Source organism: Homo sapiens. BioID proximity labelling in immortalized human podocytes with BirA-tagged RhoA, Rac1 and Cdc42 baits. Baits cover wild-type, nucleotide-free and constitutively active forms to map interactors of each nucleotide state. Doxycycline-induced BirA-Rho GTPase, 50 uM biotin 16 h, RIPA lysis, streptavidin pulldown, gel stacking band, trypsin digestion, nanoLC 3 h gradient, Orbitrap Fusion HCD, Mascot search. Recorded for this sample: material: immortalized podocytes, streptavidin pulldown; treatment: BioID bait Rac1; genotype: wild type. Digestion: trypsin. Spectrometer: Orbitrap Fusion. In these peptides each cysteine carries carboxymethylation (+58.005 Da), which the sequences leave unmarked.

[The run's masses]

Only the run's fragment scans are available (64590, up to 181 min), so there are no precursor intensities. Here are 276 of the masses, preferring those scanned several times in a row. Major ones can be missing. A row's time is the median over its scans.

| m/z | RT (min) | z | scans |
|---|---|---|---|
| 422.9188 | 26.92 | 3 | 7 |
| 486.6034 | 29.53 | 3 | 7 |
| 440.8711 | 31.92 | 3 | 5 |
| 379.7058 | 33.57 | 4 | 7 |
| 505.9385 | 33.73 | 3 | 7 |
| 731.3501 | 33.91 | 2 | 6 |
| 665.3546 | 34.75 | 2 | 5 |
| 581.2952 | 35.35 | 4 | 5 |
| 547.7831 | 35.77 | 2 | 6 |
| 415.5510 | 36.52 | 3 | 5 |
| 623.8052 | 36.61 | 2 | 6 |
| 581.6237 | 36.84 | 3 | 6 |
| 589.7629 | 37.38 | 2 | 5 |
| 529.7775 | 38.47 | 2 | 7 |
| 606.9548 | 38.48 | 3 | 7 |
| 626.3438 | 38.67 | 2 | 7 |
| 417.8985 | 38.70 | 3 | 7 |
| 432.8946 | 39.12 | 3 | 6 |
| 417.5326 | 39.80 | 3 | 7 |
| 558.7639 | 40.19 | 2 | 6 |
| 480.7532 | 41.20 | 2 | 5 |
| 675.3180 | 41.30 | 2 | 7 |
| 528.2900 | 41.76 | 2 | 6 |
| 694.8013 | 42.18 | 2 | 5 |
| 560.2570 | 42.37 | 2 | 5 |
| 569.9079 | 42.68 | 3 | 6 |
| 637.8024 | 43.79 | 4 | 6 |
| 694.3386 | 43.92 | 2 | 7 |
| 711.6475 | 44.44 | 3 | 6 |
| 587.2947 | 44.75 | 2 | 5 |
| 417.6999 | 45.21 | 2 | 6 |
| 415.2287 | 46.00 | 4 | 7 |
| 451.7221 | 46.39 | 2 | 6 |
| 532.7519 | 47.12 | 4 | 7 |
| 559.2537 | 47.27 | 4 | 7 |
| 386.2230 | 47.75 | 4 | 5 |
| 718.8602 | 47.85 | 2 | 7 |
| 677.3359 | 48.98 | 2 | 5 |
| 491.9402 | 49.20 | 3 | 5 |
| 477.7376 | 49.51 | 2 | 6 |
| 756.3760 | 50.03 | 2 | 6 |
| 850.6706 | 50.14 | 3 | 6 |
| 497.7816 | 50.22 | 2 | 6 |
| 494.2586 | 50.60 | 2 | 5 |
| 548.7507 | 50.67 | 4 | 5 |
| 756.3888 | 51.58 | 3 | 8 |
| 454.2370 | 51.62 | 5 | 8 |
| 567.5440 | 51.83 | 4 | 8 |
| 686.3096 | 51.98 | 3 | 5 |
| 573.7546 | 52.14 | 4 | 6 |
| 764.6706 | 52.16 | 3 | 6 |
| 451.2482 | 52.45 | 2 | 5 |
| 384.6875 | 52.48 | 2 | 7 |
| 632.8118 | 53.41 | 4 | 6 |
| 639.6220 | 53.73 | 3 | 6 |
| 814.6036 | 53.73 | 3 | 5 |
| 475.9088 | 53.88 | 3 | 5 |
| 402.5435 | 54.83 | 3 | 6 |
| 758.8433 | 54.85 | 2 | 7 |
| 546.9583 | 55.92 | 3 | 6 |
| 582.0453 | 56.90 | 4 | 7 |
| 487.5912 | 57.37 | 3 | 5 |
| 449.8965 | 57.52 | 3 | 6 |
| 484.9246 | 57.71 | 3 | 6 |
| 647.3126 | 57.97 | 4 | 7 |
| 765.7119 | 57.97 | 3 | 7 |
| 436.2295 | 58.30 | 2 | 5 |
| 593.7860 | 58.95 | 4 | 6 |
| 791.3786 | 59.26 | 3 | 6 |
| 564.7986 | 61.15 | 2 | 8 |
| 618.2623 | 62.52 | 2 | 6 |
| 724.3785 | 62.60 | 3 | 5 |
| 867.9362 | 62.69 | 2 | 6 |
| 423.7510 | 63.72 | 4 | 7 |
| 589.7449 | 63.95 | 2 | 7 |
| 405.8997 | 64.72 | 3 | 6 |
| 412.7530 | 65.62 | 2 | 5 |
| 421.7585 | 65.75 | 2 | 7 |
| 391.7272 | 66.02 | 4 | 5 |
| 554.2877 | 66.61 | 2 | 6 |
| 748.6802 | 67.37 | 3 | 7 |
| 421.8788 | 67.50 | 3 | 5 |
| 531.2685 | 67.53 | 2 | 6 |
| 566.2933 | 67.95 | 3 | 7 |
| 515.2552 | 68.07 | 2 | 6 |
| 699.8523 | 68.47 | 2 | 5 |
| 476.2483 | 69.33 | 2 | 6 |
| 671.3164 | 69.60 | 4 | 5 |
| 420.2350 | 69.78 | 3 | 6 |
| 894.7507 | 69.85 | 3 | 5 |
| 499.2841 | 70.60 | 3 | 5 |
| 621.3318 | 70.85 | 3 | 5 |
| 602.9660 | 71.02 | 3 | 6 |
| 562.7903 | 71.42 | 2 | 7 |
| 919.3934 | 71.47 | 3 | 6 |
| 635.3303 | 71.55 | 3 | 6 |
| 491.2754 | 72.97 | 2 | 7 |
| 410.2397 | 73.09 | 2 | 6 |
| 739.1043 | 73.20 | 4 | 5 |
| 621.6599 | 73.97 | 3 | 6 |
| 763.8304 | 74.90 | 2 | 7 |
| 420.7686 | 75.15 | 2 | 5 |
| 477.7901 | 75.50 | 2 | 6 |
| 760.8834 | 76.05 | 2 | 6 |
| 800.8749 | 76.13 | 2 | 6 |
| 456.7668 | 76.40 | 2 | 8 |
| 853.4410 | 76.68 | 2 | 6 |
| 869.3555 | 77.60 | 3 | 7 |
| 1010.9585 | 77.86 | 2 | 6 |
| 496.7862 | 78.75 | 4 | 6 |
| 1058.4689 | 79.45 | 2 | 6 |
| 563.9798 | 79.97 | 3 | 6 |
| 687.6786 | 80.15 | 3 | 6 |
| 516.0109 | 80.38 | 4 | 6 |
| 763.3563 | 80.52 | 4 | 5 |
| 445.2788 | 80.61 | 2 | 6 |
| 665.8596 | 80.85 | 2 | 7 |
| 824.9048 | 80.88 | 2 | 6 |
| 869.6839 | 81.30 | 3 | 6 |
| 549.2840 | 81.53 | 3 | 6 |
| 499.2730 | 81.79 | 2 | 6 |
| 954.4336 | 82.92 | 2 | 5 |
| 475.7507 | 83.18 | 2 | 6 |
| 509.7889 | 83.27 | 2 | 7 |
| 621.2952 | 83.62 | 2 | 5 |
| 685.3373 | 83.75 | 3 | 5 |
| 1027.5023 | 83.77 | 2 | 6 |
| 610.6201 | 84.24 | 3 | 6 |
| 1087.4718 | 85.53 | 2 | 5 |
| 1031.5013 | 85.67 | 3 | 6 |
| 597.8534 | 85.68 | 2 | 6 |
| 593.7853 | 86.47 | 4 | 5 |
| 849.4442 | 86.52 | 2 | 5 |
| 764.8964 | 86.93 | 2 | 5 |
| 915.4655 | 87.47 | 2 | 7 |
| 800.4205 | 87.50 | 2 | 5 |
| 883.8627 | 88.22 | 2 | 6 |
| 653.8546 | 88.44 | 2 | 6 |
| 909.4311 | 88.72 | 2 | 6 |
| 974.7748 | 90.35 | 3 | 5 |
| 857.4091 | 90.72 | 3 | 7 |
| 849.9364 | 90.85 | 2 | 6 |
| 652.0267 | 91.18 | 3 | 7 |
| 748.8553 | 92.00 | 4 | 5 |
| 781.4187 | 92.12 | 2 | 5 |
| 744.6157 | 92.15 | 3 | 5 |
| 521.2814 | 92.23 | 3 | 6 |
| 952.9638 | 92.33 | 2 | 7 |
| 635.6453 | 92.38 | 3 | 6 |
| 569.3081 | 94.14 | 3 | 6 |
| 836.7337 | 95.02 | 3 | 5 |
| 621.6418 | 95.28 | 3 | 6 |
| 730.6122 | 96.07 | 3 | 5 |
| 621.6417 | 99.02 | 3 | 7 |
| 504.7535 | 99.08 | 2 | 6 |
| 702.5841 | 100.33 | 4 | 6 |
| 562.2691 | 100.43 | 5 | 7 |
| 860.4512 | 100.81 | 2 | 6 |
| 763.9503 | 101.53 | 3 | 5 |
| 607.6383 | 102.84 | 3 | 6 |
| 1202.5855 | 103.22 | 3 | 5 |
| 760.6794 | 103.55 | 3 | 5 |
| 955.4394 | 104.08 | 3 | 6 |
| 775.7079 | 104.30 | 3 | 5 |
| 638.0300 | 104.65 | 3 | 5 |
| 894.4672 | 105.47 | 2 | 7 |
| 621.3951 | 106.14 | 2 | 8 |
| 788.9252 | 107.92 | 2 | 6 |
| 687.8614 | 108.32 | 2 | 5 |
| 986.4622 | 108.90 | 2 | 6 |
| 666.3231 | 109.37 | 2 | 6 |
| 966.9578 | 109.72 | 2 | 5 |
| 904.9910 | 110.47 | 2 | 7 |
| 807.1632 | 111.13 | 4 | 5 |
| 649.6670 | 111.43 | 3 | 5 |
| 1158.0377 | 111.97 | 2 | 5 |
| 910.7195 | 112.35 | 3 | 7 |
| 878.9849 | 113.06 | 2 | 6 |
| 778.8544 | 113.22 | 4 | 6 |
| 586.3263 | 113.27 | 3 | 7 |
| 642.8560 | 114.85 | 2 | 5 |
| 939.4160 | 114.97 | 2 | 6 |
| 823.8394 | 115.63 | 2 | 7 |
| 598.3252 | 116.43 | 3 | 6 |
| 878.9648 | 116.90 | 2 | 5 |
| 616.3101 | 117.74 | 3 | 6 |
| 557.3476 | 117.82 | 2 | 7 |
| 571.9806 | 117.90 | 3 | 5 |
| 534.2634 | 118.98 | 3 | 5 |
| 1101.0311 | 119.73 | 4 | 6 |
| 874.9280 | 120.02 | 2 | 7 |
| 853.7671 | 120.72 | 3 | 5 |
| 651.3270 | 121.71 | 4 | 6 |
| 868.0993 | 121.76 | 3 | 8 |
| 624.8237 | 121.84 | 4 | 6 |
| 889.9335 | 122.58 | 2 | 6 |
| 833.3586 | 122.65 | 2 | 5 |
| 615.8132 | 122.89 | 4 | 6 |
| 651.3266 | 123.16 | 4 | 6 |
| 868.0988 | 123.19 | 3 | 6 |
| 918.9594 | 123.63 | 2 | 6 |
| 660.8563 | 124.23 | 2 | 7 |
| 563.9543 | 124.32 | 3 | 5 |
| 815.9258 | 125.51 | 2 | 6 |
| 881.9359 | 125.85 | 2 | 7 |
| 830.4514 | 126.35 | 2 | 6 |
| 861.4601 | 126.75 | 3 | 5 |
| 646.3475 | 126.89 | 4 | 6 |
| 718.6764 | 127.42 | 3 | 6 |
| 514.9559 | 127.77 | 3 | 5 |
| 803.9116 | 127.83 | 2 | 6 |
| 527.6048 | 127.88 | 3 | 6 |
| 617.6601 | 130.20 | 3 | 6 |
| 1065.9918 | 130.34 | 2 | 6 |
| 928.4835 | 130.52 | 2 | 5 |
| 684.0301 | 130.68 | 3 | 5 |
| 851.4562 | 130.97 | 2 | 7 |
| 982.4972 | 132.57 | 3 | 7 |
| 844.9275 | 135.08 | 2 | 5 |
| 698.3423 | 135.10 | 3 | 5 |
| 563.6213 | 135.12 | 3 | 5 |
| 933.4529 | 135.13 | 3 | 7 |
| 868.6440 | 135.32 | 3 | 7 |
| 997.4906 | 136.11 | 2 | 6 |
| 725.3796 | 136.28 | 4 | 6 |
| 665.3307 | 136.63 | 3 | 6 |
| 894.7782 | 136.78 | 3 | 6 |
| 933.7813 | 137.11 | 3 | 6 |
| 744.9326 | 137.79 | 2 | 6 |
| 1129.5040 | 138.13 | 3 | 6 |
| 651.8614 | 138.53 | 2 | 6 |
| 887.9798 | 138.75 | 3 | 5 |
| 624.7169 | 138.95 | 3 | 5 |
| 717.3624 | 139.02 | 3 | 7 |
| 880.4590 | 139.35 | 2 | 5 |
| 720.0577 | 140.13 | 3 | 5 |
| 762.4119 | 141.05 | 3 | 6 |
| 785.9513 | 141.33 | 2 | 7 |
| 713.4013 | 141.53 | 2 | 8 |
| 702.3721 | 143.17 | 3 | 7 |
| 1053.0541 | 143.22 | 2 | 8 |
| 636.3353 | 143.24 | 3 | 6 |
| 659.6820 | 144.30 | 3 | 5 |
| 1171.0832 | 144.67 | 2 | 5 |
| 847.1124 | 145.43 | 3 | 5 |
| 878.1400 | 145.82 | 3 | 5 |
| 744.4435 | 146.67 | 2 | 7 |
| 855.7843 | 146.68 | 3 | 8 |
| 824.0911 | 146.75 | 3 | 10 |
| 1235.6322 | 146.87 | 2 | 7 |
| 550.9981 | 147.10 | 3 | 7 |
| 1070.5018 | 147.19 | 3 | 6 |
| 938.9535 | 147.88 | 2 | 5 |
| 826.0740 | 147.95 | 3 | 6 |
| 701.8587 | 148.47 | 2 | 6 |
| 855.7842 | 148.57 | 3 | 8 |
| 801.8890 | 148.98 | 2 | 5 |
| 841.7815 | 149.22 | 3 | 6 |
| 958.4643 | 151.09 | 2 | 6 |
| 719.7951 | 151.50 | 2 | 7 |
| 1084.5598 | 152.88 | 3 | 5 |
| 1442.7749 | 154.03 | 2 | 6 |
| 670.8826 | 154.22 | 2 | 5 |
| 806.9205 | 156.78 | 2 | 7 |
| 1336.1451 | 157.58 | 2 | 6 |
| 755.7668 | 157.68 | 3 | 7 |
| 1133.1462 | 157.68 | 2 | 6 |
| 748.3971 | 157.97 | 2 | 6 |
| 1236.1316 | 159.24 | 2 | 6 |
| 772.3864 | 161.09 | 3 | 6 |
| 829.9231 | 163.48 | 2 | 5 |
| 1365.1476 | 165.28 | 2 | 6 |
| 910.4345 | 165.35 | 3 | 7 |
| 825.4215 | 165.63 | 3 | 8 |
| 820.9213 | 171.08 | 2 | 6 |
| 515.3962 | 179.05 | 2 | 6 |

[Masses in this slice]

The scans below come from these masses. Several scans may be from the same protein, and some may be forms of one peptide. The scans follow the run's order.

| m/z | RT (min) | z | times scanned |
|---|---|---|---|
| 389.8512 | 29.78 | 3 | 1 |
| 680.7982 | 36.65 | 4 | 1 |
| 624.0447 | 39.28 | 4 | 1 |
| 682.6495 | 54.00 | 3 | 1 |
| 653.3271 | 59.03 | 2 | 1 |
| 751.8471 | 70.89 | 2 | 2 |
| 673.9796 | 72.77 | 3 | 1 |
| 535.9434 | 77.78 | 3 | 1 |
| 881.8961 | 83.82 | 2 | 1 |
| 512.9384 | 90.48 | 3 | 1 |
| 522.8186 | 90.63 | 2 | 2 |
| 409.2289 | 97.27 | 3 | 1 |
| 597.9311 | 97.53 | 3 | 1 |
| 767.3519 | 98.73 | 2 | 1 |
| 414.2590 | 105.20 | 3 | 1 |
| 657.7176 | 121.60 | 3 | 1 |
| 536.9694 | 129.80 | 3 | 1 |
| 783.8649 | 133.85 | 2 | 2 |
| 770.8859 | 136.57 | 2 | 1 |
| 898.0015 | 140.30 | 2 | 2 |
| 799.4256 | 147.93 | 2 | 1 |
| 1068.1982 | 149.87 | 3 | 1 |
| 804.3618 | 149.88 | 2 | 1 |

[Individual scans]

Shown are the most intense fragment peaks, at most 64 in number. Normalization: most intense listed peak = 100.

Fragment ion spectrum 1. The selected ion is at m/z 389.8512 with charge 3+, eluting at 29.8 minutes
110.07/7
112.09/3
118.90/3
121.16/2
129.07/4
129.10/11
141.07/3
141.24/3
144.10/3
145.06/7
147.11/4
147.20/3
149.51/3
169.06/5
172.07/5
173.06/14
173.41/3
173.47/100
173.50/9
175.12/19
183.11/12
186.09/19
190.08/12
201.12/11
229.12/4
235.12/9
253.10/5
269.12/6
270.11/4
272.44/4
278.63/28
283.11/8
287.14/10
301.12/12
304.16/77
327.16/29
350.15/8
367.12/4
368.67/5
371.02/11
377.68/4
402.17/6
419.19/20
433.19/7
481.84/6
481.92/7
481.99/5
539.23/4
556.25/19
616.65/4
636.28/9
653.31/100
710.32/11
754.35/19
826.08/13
Suggested sequence: LDGQTPHDER
Assignment confidence: very strong
Explained peaks: immonium H at 110.07; immonium R-NH3 at 112.09; internal DG-CO at 145.06; internal DG at 173.06; y1 at 175.12; internal GQ at 186.09; a2 at 201.12; b2 at 229.12; internal PH at 235.12; internal HD at 253.10; y4++ at 278.63; y2-NH3 at 287.14; internal DGQ at 301.12; y2 at 304.16; y5++ at 327.16; internal PHD at 350.15; y6-H2O++ at 368.67; y6++ at 377.68; y3-NH3 at 402.17; y3 at 419.19; y7-NH3++ at 433.19; y4-NH3 at 539.23; y4 at 556.25; y5-NH3 at 636.28; y5 at 653.31; y6 at 754.35

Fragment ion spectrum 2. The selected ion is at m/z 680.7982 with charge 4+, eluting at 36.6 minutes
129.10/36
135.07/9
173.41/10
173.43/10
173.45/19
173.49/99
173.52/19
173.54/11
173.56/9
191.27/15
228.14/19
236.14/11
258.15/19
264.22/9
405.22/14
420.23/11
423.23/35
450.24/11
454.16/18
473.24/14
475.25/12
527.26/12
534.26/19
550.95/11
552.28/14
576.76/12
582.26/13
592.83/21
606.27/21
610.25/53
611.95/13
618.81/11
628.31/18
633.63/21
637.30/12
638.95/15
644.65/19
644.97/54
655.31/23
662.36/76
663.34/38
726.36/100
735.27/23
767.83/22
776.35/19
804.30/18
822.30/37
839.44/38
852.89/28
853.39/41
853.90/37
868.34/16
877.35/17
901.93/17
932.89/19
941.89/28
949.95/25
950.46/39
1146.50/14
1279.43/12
Suggested sequence: KSDGACDSPSSDKENSSQIAQDHQK
Assignment confidence: strong
Explained peaks: y1-H2O at 129.10; y2-NH3 at 258.15; y7++ at 420.23; y8-H2O++ at 475.25; y4 at 527.26; y11++ at 628.31; y17+++ at 633.63; y5-H2O at 637.30; y6 at 726.36; b7 at 735.27; b8-H2O at 804.30; b8 at 822.30; y7 at 839.44; b17++ at 877.35; y17++ at 949.95; y17++ iso1 at 950.46

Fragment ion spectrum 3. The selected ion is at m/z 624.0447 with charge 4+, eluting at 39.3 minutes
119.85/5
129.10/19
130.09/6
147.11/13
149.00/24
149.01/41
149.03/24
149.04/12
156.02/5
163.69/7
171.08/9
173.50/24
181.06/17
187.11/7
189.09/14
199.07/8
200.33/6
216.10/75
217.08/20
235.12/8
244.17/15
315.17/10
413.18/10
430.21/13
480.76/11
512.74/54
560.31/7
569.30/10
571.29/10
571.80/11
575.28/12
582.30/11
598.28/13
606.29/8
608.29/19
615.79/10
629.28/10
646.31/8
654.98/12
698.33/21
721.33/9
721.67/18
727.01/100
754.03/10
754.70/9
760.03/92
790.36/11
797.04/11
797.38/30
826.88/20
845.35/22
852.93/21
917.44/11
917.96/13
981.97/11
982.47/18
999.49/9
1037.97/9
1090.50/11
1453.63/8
Suggested sequence: unassigned

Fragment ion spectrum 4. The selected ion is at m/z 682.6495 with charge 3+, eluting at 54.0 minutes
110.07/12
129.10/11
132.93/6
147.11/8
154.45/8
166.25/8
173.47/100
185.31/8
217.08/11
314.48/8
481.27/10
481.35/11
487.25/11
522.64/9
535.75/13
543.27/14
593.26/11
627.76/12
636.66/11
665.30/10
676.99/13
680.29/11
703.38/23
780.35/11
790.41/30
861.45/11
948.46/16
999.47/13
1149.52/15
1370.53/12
Suggested sequence: SPRPQSFCHSSSISPQDK
Assignment confidence: strong
Explained peaks: immonium H at 110.07; y1-H2O at 129.10; y1 at 147.11; y4 at 487.25; y10++ at 543.27; b10++ at 593.26; b11-H2O++ at 627.76; b12++ at 680.29; b14++ at 780.35; y9 at 948.46

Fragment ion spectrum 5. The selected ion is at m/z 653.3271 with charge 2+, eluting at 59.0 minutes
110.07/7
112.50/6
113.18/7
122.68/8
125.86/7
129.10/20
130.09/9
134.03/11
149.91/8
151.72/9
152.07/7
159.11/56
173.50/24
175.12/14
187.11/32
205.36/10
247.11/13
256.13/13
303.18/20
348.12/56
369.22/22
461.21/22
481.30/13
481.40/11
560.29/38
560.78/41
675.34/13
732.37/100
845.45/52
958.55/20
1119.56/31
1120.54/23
Suggested sequence: SVCLIGDKEQR
Assignment confidence: very strong
Explained peaks: a2 at 159.11; y1 at 175.12; b2 at 187.11; y2 at 303.18; b3 at 348.12; b4 at 461.21; y5 at 675.34; y6 at 732.37; y7 at 845.45; y8 at 958.55; y9 at 1119.56

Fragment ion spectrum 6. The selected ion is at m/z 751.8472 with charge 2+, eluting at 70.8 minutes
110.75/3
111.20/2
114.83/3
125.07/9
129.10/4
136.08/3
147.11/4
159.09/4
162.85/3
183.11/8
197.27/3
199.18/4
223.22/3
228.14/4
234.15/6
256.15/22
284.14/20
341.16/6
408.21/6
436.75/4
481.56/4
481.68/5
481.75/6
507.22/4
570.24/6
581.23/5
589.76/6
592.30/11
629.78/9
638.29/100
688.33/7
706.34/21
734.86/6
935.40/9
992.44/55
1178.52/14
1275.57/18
Suggested sequence: GAVPWGNDGGPSSSSK
Assignment confidence: very strong
Explained peaks: y1-H2O at 129.10; y1 at 147.11; immonium W at 159.09; b3 at 228.14; y2 at 234.15; internal PW-CO at 256.15; internal PW at 284.14; internal PWG at 341.16; y4 at 408.21; internal PWGND at 570.24; y12++ at 589.76; y6 at 592.30; y13-NH3++ at 629.78; y13++ at 638.29; y8-H2O at 688.33; y8 at 706.34; y10 at 935.40; y11 at 992.44; y12 at 1178.52; y13 at 1275.57

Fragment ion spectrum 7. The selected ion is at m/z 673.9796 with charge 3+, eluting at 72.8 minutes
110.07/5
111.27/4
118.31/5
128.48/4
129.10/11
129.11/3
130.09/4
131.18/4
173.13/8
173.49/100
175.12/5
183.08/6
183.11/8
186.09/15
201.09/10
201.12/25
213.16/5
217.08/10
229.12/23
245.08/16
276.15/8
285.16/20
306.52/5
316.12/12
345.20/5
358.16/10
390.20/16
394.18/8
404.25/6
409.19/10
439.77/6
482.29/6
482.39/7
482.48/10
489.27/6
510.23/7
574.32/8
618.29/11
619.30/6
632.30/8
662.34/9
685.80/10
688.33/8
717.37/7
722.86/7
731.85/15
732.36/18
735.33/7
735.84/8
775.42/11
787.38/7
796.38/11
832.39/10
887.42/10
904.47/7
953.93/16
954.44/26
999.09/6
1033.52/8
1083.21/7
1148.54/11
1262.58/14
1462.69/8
Suggested sequence: IDEAESLNDEELEEKEK
Assignment confidence: very strong
Explained peaks: y1-H2O at 129.10; y1-NH3 at 130.09; a2 at 201.12; b2 at 229.12; y2 at 276.15; internal DEA at 316.12; b3 at 358.16; y3 at 404.25; y5 at 662.34; y11++ at 688.33; y12-H2O++ at 722.86; y12++ at 731.85; y12++ iso1 at 732.36; y6 at 775.42; y13-H2O++ at 787.38; y13++ at 796.38; y7 at 904.47; y16++ at 953.93; y16++ iso1 at 954.44; y8 at 1033.52; y9 at 1148.54; y10 at 1262.58; y12 at 1462.69

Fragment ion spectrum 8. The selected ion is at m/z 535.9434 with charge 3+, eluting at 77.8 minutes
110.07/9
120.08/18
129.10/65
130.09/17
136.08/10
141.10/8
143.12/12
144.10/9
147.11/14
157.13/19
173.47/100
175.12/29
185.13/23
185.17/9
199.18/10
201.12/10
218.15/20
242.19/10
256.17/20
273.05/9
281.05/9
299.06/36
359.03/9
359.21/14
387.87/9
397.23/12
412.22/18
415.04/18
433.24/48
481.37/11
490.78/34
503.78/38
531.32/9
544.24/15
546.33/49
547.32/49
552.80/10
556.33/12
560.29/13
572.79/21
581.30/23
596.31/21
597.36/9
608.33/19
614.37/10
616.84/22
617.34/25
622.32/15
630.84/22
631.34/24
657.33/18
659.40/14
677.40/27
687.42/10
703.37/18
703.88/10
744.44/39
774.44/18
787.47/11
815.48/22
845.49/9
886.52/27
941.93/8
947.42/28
Suggested sequence: LKATQCEDLLSQAK
Assignment confidence: very strong
Explained peaks: y1-H2O at 129.10; y1-NH3 at 130.09; y1 at 147.11; y2-NH3 at 201.12; y2 at 218.15; b2 at 242.19; y4 at 433.24; y5 at 546.33; y6 at 659.40; y7 at 774.44; b8 at 947.42

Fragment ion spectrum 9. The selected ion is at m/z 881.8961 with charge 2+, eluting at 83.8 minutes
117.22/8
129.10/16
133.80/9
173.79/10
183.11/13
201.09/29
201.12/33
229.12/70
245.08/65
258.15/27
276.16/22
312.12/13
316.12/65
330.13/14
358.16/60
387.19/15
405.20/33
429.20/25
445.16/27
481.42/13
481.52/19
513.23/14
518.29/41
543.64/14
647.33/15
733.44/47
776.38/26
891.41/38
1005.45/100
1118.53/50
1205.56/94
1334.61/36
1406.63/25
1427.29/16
Relative to scan 7, the neutral mass is about 257.14 Da lighter. Recurring here: scan 7's b2, b3 and y2. Shifted by that mass: that scan's y5 to 405.20 (y3 here), y6 to 518.29 (y4 here), y7 to 647.33 (y5 here), y8 to 776.38 (y6 here), y9 to 891.41 (y7 here).
Suggested sequence: IDEAESLNDEELEEK
Assignment confidence: very strong
Explained peaks: y1-H2O at 129.10; internal EA at 201.09; a2 at 201.12; b2 at 229.12; internal DE at 245.08; y2-H2O at 258.15; y2 at 276.16; internal EAE-H2O at 312.12; internal DEA at 316.12; internal EAE at 330.13; b3 at 358.16; y3-H2O at 387.19; y3 at 405.20; b4 at 429.20; internal DEAE at 445.16; y4 at 518.29; y5 at 647.33; y6 at 776.38; y7 at 891.41; y8 at 1005.45; y9 at 1118.53; y10 at 1205.56; y11 at 1334.61

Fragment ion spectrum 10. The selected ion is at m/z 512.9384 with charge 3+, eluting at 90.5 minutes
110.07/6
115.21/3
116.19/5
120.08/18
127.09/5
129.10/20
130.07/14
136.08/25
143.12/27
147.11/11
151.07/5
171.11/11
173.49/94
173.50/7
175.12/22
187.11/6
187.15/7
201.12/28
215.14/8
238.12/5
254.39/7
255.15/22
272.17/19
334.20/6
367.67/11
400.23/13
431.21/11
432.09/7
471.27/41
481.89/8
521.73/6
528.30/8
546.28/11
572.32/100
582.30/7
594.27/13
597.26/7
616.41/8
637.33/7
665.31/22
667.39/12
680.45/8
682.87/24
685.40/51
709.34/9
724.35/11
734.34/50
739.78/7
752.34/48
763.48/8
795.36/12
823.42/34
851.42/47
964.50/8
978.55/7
Suggested sequence: unknown

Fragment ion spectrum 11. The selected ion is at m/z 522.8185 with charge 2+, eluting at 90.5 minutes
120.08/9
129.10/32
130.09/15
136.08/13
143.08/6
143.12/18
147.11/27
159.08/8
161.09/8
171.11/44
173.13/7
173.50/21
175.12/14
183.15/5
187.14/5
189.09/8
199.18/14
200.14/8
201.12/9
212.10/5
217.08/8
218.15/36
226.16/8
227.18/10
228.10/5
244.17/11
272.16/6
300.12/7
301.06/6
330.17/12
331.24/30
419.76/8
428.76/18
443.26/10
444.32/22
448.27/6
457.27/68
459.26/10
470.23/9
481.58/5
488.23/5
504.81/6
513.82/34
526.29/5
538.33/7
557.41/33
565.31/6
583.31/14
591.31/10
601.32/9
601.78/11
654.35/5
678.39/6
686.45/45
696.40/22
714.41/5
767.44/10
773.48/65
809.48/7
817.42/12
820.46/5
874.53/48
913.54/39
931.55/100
Suggested sequence: LGTSELLLAK
Assignment confidence: very strong
Explained peaks: y1-H2O at 129.10; y1-NH3 at 130.09; a2 at 143.12; y1 at 147.11; internal GT at 159.08; internal TS-CO at 161.09; b2 at 171.11; internal TS at 189.09; internal LL-CO at 199.18; y2-H2O at 200.14; y2-NH3 at 201.12; internal SE at 217.08; y2 at 218.15; internal LL at 227.18; a3 at 244.17; b3 at 272.16; internal SEL at 330.17; y3 at 331.24; y8-H2O++ at 428.76; y4 at 444.32; y9-H2O++ at 457.27; b5-H2O at 470.23; b5 at 488.23; precursor-H2O++ at 513.82; y5 at 557.41; b6-H2O at 583.31; b6 at 601.32; y6 at 686.45; b7-H2O at 696.40; b7 at 714.41; y7 at 773.48; b8-H2O at 809.48; y8 at 874.53; y9-H2O at 913.54; y9 at 931.55

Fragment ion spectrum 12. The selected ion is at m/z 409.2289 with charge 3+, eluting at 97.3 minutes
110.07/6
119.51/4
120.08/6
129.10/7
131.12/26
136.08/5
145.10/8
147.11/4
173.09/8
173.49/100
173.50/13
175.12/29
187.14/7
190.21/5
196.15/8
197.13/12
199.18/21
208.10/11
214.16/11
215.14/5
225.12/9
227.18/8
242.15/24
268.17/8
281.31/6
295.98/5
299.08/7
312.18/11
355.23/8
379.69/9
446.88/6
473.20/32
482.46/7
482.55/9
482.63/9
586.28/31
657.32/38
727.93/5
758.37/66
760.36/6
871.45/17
Suggested sequence: LQILTALCHR
Assignment confidence: very strong
Explained peaks: immonium H at 110.07; internal TA-CO at 145.10; internal TA at 173.09; y1 at 175.12; internal LT-CO at 187.14; internal LT-H2O at 197.13; internal IL-CO at 199.18; a2 at 214.16; internal LT at 215.14; b2-NH3 at 225.12; internal IL at 227.18; b2 at 242.15; internal CH at 299.08; y2 at 312.18; b3 at 355.23; y6++ at 379.69; y3 at 473.20; y4 at 586.28; y5 at 657.32; y6 at 758.37; y7 at 871.45

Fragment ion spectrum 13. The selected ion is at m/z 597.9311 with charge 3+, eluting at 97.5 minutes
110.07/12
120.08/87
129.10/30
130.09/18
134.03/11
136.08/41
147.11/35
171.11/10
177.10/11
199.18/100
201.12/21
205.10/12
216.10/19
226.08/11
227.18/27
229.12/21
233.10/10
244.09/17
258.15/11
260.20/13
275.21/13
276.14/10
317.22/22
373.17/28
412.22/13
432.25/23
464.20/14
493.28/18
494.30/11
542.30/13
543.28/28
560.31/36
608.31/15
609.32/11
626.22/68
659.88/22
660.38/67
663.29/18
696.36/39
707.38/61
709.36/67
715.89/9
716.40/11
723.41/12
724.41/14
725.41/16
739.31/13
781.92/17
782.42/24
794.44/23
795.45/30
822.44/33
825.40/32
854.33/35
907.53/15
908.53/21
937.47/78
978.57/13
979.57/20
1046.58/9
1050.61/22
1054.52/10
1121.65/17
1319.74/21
Suggested sequence: YYHAQCNFFQDGLK
Assignment confidence: very strong
Explained peaks: immonium H at 110.07; immonium F at 120.08; y1-H2O at 129.10; y1-NH3 at 130.09; immonium Y at 136.08; y1 at 147.11; y2 at 260.20; y3 at 317.22; y4 at 432.25; b3 at 464.20; y5-H2O at 542.30; y5-NH3 at 543.28; y5 at 560.31; b5 at 663.29; y6 at 707.38

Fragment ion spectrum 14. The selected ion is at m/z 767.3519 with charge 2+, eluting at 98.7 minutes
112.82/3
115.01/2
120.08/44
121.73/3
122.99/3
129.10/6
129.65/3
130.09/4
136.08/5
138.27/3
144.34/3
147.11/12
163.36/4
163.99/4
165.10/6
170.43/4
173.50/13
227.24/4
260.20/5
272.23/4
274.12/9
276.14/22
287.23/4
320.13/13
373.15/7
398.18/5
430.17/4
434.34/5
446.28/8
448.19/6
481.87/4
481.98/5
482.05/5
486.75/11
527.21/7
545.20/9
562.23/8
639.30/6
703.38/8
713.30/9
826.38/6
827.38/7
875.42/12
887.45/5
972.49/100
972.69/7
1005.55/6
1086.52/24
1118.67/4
Suggested sequence: GDFQNPGDQEWLK
Assignment confidence: very strong
Explained peaks: immonium F at 120.08; y1-H2O at 129.10; y1-NH3 at 130.09; y1 at 147.11; y2 at 260.20; internal FQ at 276.14; b3 at 320.13; b4-H2O at 430.17; y3 at 446.28; b4 at 448.19; y8++ at 486.75; internal PGDQE at 527.21; b5-NH3 at 545.20; b5 at 562.23; y5 at 703.38; internal PGDQEW at 713.30; y7 at 875.42; y8 at 972.49; y9 at 1086.52

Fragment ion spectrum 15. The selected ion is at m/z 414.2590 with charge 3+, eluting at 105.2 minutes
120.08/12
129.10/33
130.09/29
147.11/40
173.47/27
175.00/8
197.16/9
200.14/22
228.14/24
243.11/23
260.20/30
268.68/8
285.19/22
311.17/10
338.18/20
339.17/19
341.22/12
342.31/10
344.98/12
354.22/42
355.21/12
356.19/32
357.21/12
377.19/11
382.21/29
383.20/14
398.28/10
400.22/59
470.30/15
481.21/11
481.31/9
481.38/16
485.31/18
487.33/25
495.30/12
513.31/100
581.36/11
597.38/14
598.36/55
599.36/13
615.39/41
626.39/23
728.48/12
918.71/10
Suggested sequence: KGVDLLQNLIK
Assignment confidence: very strong
Explained peaks: y1-H2O at 129.10; y1-NH3 at 130.09; y1 at 147.11; internal NL-CO at 200.14; internal NL at 228.14; internal QN at 243.11; y2 at 260.20; b3 at 285.19; internal NLI at 341.22; internal LQN at 356.19; b4-H2O at 382.21; b4 at 400.22; y4-NH3 at 470.30; a5 at 485.31; y4 at 487.33; b5-H2O at 495.30; b5 at 513.31; y5-NH3 at 598.36; y5 at 615.39; b6 at 626.39

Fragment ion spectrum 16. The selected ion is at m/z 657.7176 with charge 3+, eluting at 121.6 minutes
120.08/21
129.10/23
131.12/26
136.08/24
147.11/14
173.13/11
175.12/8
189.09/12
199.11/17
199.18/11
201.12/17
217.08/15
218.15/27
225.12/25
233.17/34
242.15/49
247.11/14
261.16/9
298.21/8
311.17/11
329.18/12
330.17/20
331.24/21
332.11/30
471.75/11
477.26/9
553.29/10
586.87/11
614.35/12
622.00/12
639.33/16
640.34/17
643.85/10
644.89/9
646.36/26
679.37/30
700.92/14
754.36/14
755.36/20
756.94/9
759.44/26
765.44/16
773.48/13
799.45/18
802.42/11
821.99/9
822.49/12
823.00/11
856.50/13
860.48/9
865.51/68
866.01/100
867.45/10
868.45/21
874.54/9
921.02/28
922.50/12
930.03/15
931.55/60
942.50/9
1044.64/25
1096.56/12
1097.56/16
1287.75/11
Against scan 11, the neutral mass is about 926.51 Da heavier. Recurring here: that scan's y1, y2, y3, y7, y8 and y9.
Suggested sequence: IQSLELDKLGTSELLLAK
Assignment confidence: very strong
Explained peaks: y1-H2O at 129.10; y1 at 147.11; y2-NH3 at 201.12; y2 at 218.15; b2-NH3 at 225.12; b2 at 242.15; internal LLA at 298.21; b3-H2O at 311.17; b3 at 329.18; internal SLE at 330.17; y3 at 331.24; y11++ at 586.87; y13++ at 700.92; y14-NH3++ at 756.94; y14++ at 765.44; y7 at 773.48; y15++ at 821.99; y15++ iso1 at 822.49; y8-H2O at 856.50; y16++ at 865.51; y16++ iso1 at 866.01; y8 at 874.54; y17-NH3++ at 921.02; y9 at 931.55; y10 at 1044.64; y12 at 1287.75

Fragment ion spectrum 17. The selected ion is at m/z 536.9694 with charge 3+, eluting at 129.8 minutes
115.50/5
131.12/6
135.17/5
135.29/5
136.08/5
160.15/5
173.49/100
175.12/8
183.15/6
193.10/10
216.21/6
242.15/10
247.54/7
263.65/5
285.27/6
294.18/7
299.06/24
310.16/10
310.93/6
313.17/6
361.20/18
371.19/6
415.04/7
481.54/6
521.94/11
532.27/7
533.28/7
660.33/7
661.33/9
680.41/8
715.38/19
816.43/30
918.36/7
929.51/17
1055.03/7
Suggested sequence: LQEPIVLTK[Biotin]WR
Assignment confidence: strong
Explained peaks: y1 at 175.12; b2 at 242.15; y2 at 361.20; b3 at 371.19; b6 at 680.41; y3 at 715.38; y4 at 816.43; y5 at 929.51

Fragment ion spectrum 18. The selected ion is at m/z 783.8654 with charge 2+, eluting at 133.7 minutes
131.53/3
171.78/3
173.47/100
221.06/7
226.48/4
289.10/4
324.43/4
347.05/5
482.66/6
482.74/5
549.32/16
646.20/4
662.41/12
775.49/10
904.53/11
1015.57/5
Suggested sequence: SCDGNQELLNFLR
Assignment confidence: strong
Explained peaks: a2 at 221.06; y4 at 549.32; y5 at 662.41; y6 at 775.49; y7 at 904.53; y8-NH3 at 1015.57

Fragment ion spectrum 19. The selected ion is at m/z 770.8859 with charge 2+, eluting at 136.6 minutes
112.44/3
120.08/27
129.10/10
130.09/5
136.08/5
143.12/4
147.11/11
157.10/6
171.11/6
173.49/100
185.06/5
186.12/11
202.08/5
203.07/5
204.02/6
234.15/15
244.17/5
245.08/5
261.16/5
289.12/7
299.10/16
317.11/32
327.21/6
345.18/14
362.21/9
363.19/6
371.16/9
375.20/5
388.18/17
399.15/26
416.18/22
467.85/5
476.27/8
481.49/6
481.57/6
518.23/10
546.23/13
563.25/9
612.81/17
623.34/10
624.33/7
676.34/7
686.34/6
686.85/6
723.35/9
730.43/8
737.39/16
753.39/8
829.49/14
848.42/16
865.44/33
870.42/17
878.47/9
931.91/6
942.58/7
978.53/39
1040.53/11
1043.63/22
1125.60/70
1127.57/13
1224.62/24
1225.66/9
Suggested sequence: DSNVFIQNFLESK
Assignment confidence: very strong
Explained peaks: immonium F at 120.08; y1-H2O at 129.10; y1-NH3 at 130.09; y1 at 147.11; b2-H2O at 185.06; internal SN at 202.08; b2 at 203.07; y2 at 234.15; a3 at 289.12; b3-H2O at 299.10; b3 at 317.11; y3-H2O at 345.18; y3 at 363.19; a4 at 388.18; b4-NH3 at 399.15; b4 at 416.18; y4 at 476.27; b5 at 563.25; y5 at 623.34; b6 at 676.34; y6 at 737.39; y7-NH3 at 848.42; y7 at 865.44; y8 at 978.53; y9 at 1125.60

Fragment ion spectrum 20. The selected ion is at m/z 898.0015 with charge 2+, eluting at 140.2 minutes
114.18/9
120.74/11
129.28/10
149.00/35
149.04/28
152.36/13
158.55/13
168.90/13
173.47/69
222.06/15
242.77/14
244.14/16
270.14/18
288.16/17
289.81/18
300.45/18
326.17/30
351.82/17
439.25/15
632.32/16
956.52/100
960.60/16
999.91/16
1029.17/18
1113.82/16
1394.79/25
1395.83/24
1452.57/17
Suggested sequence: LSSLPDLIPALTAAEQR
Assignment confidence: weak
Explained peaks: b3-H2O at 270.14; b3 at 288.16; internal LPD at 326.17; internal LPDL at 439.25; y9 at 956.52; y13 at 1394.79

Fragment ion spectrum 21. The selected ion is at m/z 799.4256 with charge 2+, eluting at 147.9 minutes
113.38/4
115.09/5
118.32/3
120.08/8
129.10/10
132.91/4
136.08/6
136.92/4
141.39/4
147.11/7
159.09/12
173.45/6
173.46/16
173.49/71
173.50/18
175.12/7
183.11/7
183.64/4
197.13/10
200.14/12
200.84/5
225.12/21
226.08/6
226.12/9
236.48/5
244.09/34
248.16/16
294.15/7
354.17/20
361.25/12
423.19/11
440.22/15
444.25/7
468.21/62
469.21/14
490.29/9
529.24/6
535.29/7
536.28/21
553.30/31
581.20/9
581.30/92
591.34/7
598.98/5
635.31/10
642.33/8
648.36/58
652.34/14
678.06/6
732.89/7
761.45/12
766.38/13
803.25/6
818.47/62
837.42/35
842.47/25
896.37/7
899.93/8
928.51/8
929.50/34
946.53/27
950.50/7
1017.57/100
Suggested sequence: [Gln->pyro-Glu]-QLENIAQGIGTELTK
Assignment confidence: very strong
Explained peaks: y1-H2O at 129.10; y1 at 147.11; a2 at 197.13; b2 at 225.12; internal EN-H2O at 226.08; internal EN at 244.09; y2 at 248.16; b3 at 354.17; y3 at 361.25; a4 at 440.22; b4 at 468.21; y4 at 490.29; a5 at 553.30; b5 at 581.30; y5 at 591.34; b6-NH3 at 635.31; y6 at 648.36; b6 at 652.34; y7 at 761.45; y8 at 818.47; b8 at 837.42; y9-H2O at 928.51; y9-NH3 at 929.50; y9 at 946.53; b9 at 950.50; y10 at 1017.57

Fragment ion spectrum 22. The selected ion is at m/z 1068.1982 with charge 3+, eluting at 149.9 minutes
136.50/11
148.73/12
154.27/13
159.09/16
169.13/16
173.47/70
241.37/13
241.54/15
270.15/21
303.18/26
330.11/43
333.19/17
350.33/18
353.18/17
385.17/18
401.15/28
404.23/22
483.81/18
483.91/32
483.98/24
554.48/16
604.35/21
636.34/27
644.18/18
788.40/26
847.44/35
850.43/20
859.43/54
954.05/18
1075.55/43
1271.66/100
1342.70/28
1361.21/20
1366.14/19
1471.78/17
Suggested sequence: ELQGLATNQPFFWEAQAPVSTVEQLDQR
Assignment confidence: weak
Explained peaks: immonium W at 159.09; y2 at 303.18; b3-H2O at 353.18; y11++ at 636.34; y6 at 788.40; y9 at 1075.55; y11 at 1271.66; y12 at 1342.70

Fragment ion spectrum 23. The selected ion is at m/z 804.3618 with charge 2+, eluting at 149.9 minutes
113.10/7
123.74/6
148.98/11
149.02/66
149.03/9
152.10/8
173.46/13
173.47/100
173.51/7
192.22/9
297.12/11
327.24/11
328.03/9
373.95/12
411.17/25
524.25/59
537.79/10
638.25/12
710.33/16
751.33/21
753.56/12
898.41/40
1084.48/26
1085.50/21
Suggested sequence: [Gln->pyro-Glu]-QGQNLWFLCDSQK
Assignment confidence: very strong
Explained peaks: b3 at 297.12; b4 at 411.17; b5 at 524.25; y5 at 638.25; b6 at 710.33; y6 at 751.33; y7 at 898.41; y8 at 1084.48

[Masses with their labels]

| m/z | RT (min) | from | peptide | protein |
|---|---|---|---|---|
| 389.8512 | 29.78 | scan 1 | LDGQTPHDER | SMARCA5 |
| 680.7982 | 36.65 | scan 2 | KSDGACDSPSSDKENSSQIAQDHQK | BAZ1B |
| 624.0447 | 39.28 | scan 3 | no label | - |
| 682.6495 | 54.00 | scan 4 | SPRPQSFCHSSSISPQDK | ASAP1 |
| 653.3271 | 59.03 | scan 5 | SVCLIGDKEQR | SMARCA5 |
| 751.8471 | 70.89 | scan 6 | GAVPWGNDGGPSSSSK | ASAP1 |
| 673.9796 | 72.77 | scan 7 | IDEAESLNDEELEEKEK | SMARCA5 |
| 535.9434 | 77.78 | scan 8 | LKATQCEDLLSQAK | ASAP1 |
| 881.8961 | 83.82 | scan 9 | IDEAESLNDEELEEK | SMARCA5 |
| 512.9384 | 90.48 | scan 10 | no label | - |
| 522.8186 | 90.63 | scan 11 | LGTSELLLAK | ASAP1 (or a close relative) |
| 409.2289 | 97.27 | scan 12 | LQILTALCHR | BAZ1B |
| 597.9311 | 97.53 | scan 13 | YYHAQCNFFQDGLK | ASAP1 |
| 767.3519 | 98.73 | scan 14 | GDFQNPGDQEWLK | a variant or close relative of ARHGAP12 |
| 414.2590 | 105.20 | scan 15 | KGVDLLQNLIK | ASAP1 (or a close relative) |
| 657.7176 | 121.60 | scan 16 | IQSLELDKLGTSELLLAK | ASAP1 |
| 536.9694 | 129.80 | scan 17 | LQEPIVLTK[Biotin]WR | ARHGAP12 |
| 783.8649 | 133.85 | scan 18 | SCDGNQELLNFLR | BAZ1B |
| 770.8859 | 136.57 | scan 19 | DSNVFIQNFLESK | SLITRK4 |
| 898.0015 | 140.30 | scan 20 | LSSLPDLIPALTAAEQR (uncertain) | PPP4R4, if the peptide is right |
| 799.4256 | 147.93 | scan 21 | [Gln->pyro-Glu]-QLENIAQGIGTELTK | PPP4R4 |
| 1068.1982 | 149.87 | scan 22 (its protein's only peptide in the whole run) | ELQGLATNQPFFWEAQAPVSTVEQLDQR (uncertain) | DDX49, if the peptide is right (rests on one peptide) |
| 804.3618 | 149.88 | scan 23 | [Gln->pyro-Glu]-QGQNLWFLCDSQK | BAZ1B |

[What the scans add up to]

- Scans 1, 5, 7 and 9: 4 peptides of SWI/SNF-related matrix-associated actin-dependent regulator of chromatin subfamily A member 5 (SMARCA5, O60264). These scans cover residues 257-267, 529-538 and 820-836 of its 1052 residues.
- Scans 2, 12, 18 and 23: 4 peptides of Tyrosine-protein kinase BAZ1B (BAZ1B, Q9UIG0). These scans cover residues 151-175, 746-755, 986-998 and 1044-1056 of its 1483 residues.
- Scans 4, 6, 8, 11, 13, 15 and 16: 7 peptides of Arf-GAP with SH3 domain, ANK repeat and PH domain-containing protein 1 (ASAP1, Q9ULH1). These scans cover residues 232-256, 491-508, 680-693, 733-750 and 853-868 of its 1129 residues. 2 of the peptides could also come from a close relative.
- Scans 14 and 17: 2 peptides of Rho GTPase-activating protein 12 (ARHGAP12, Q8IWW6) or of its close relatives.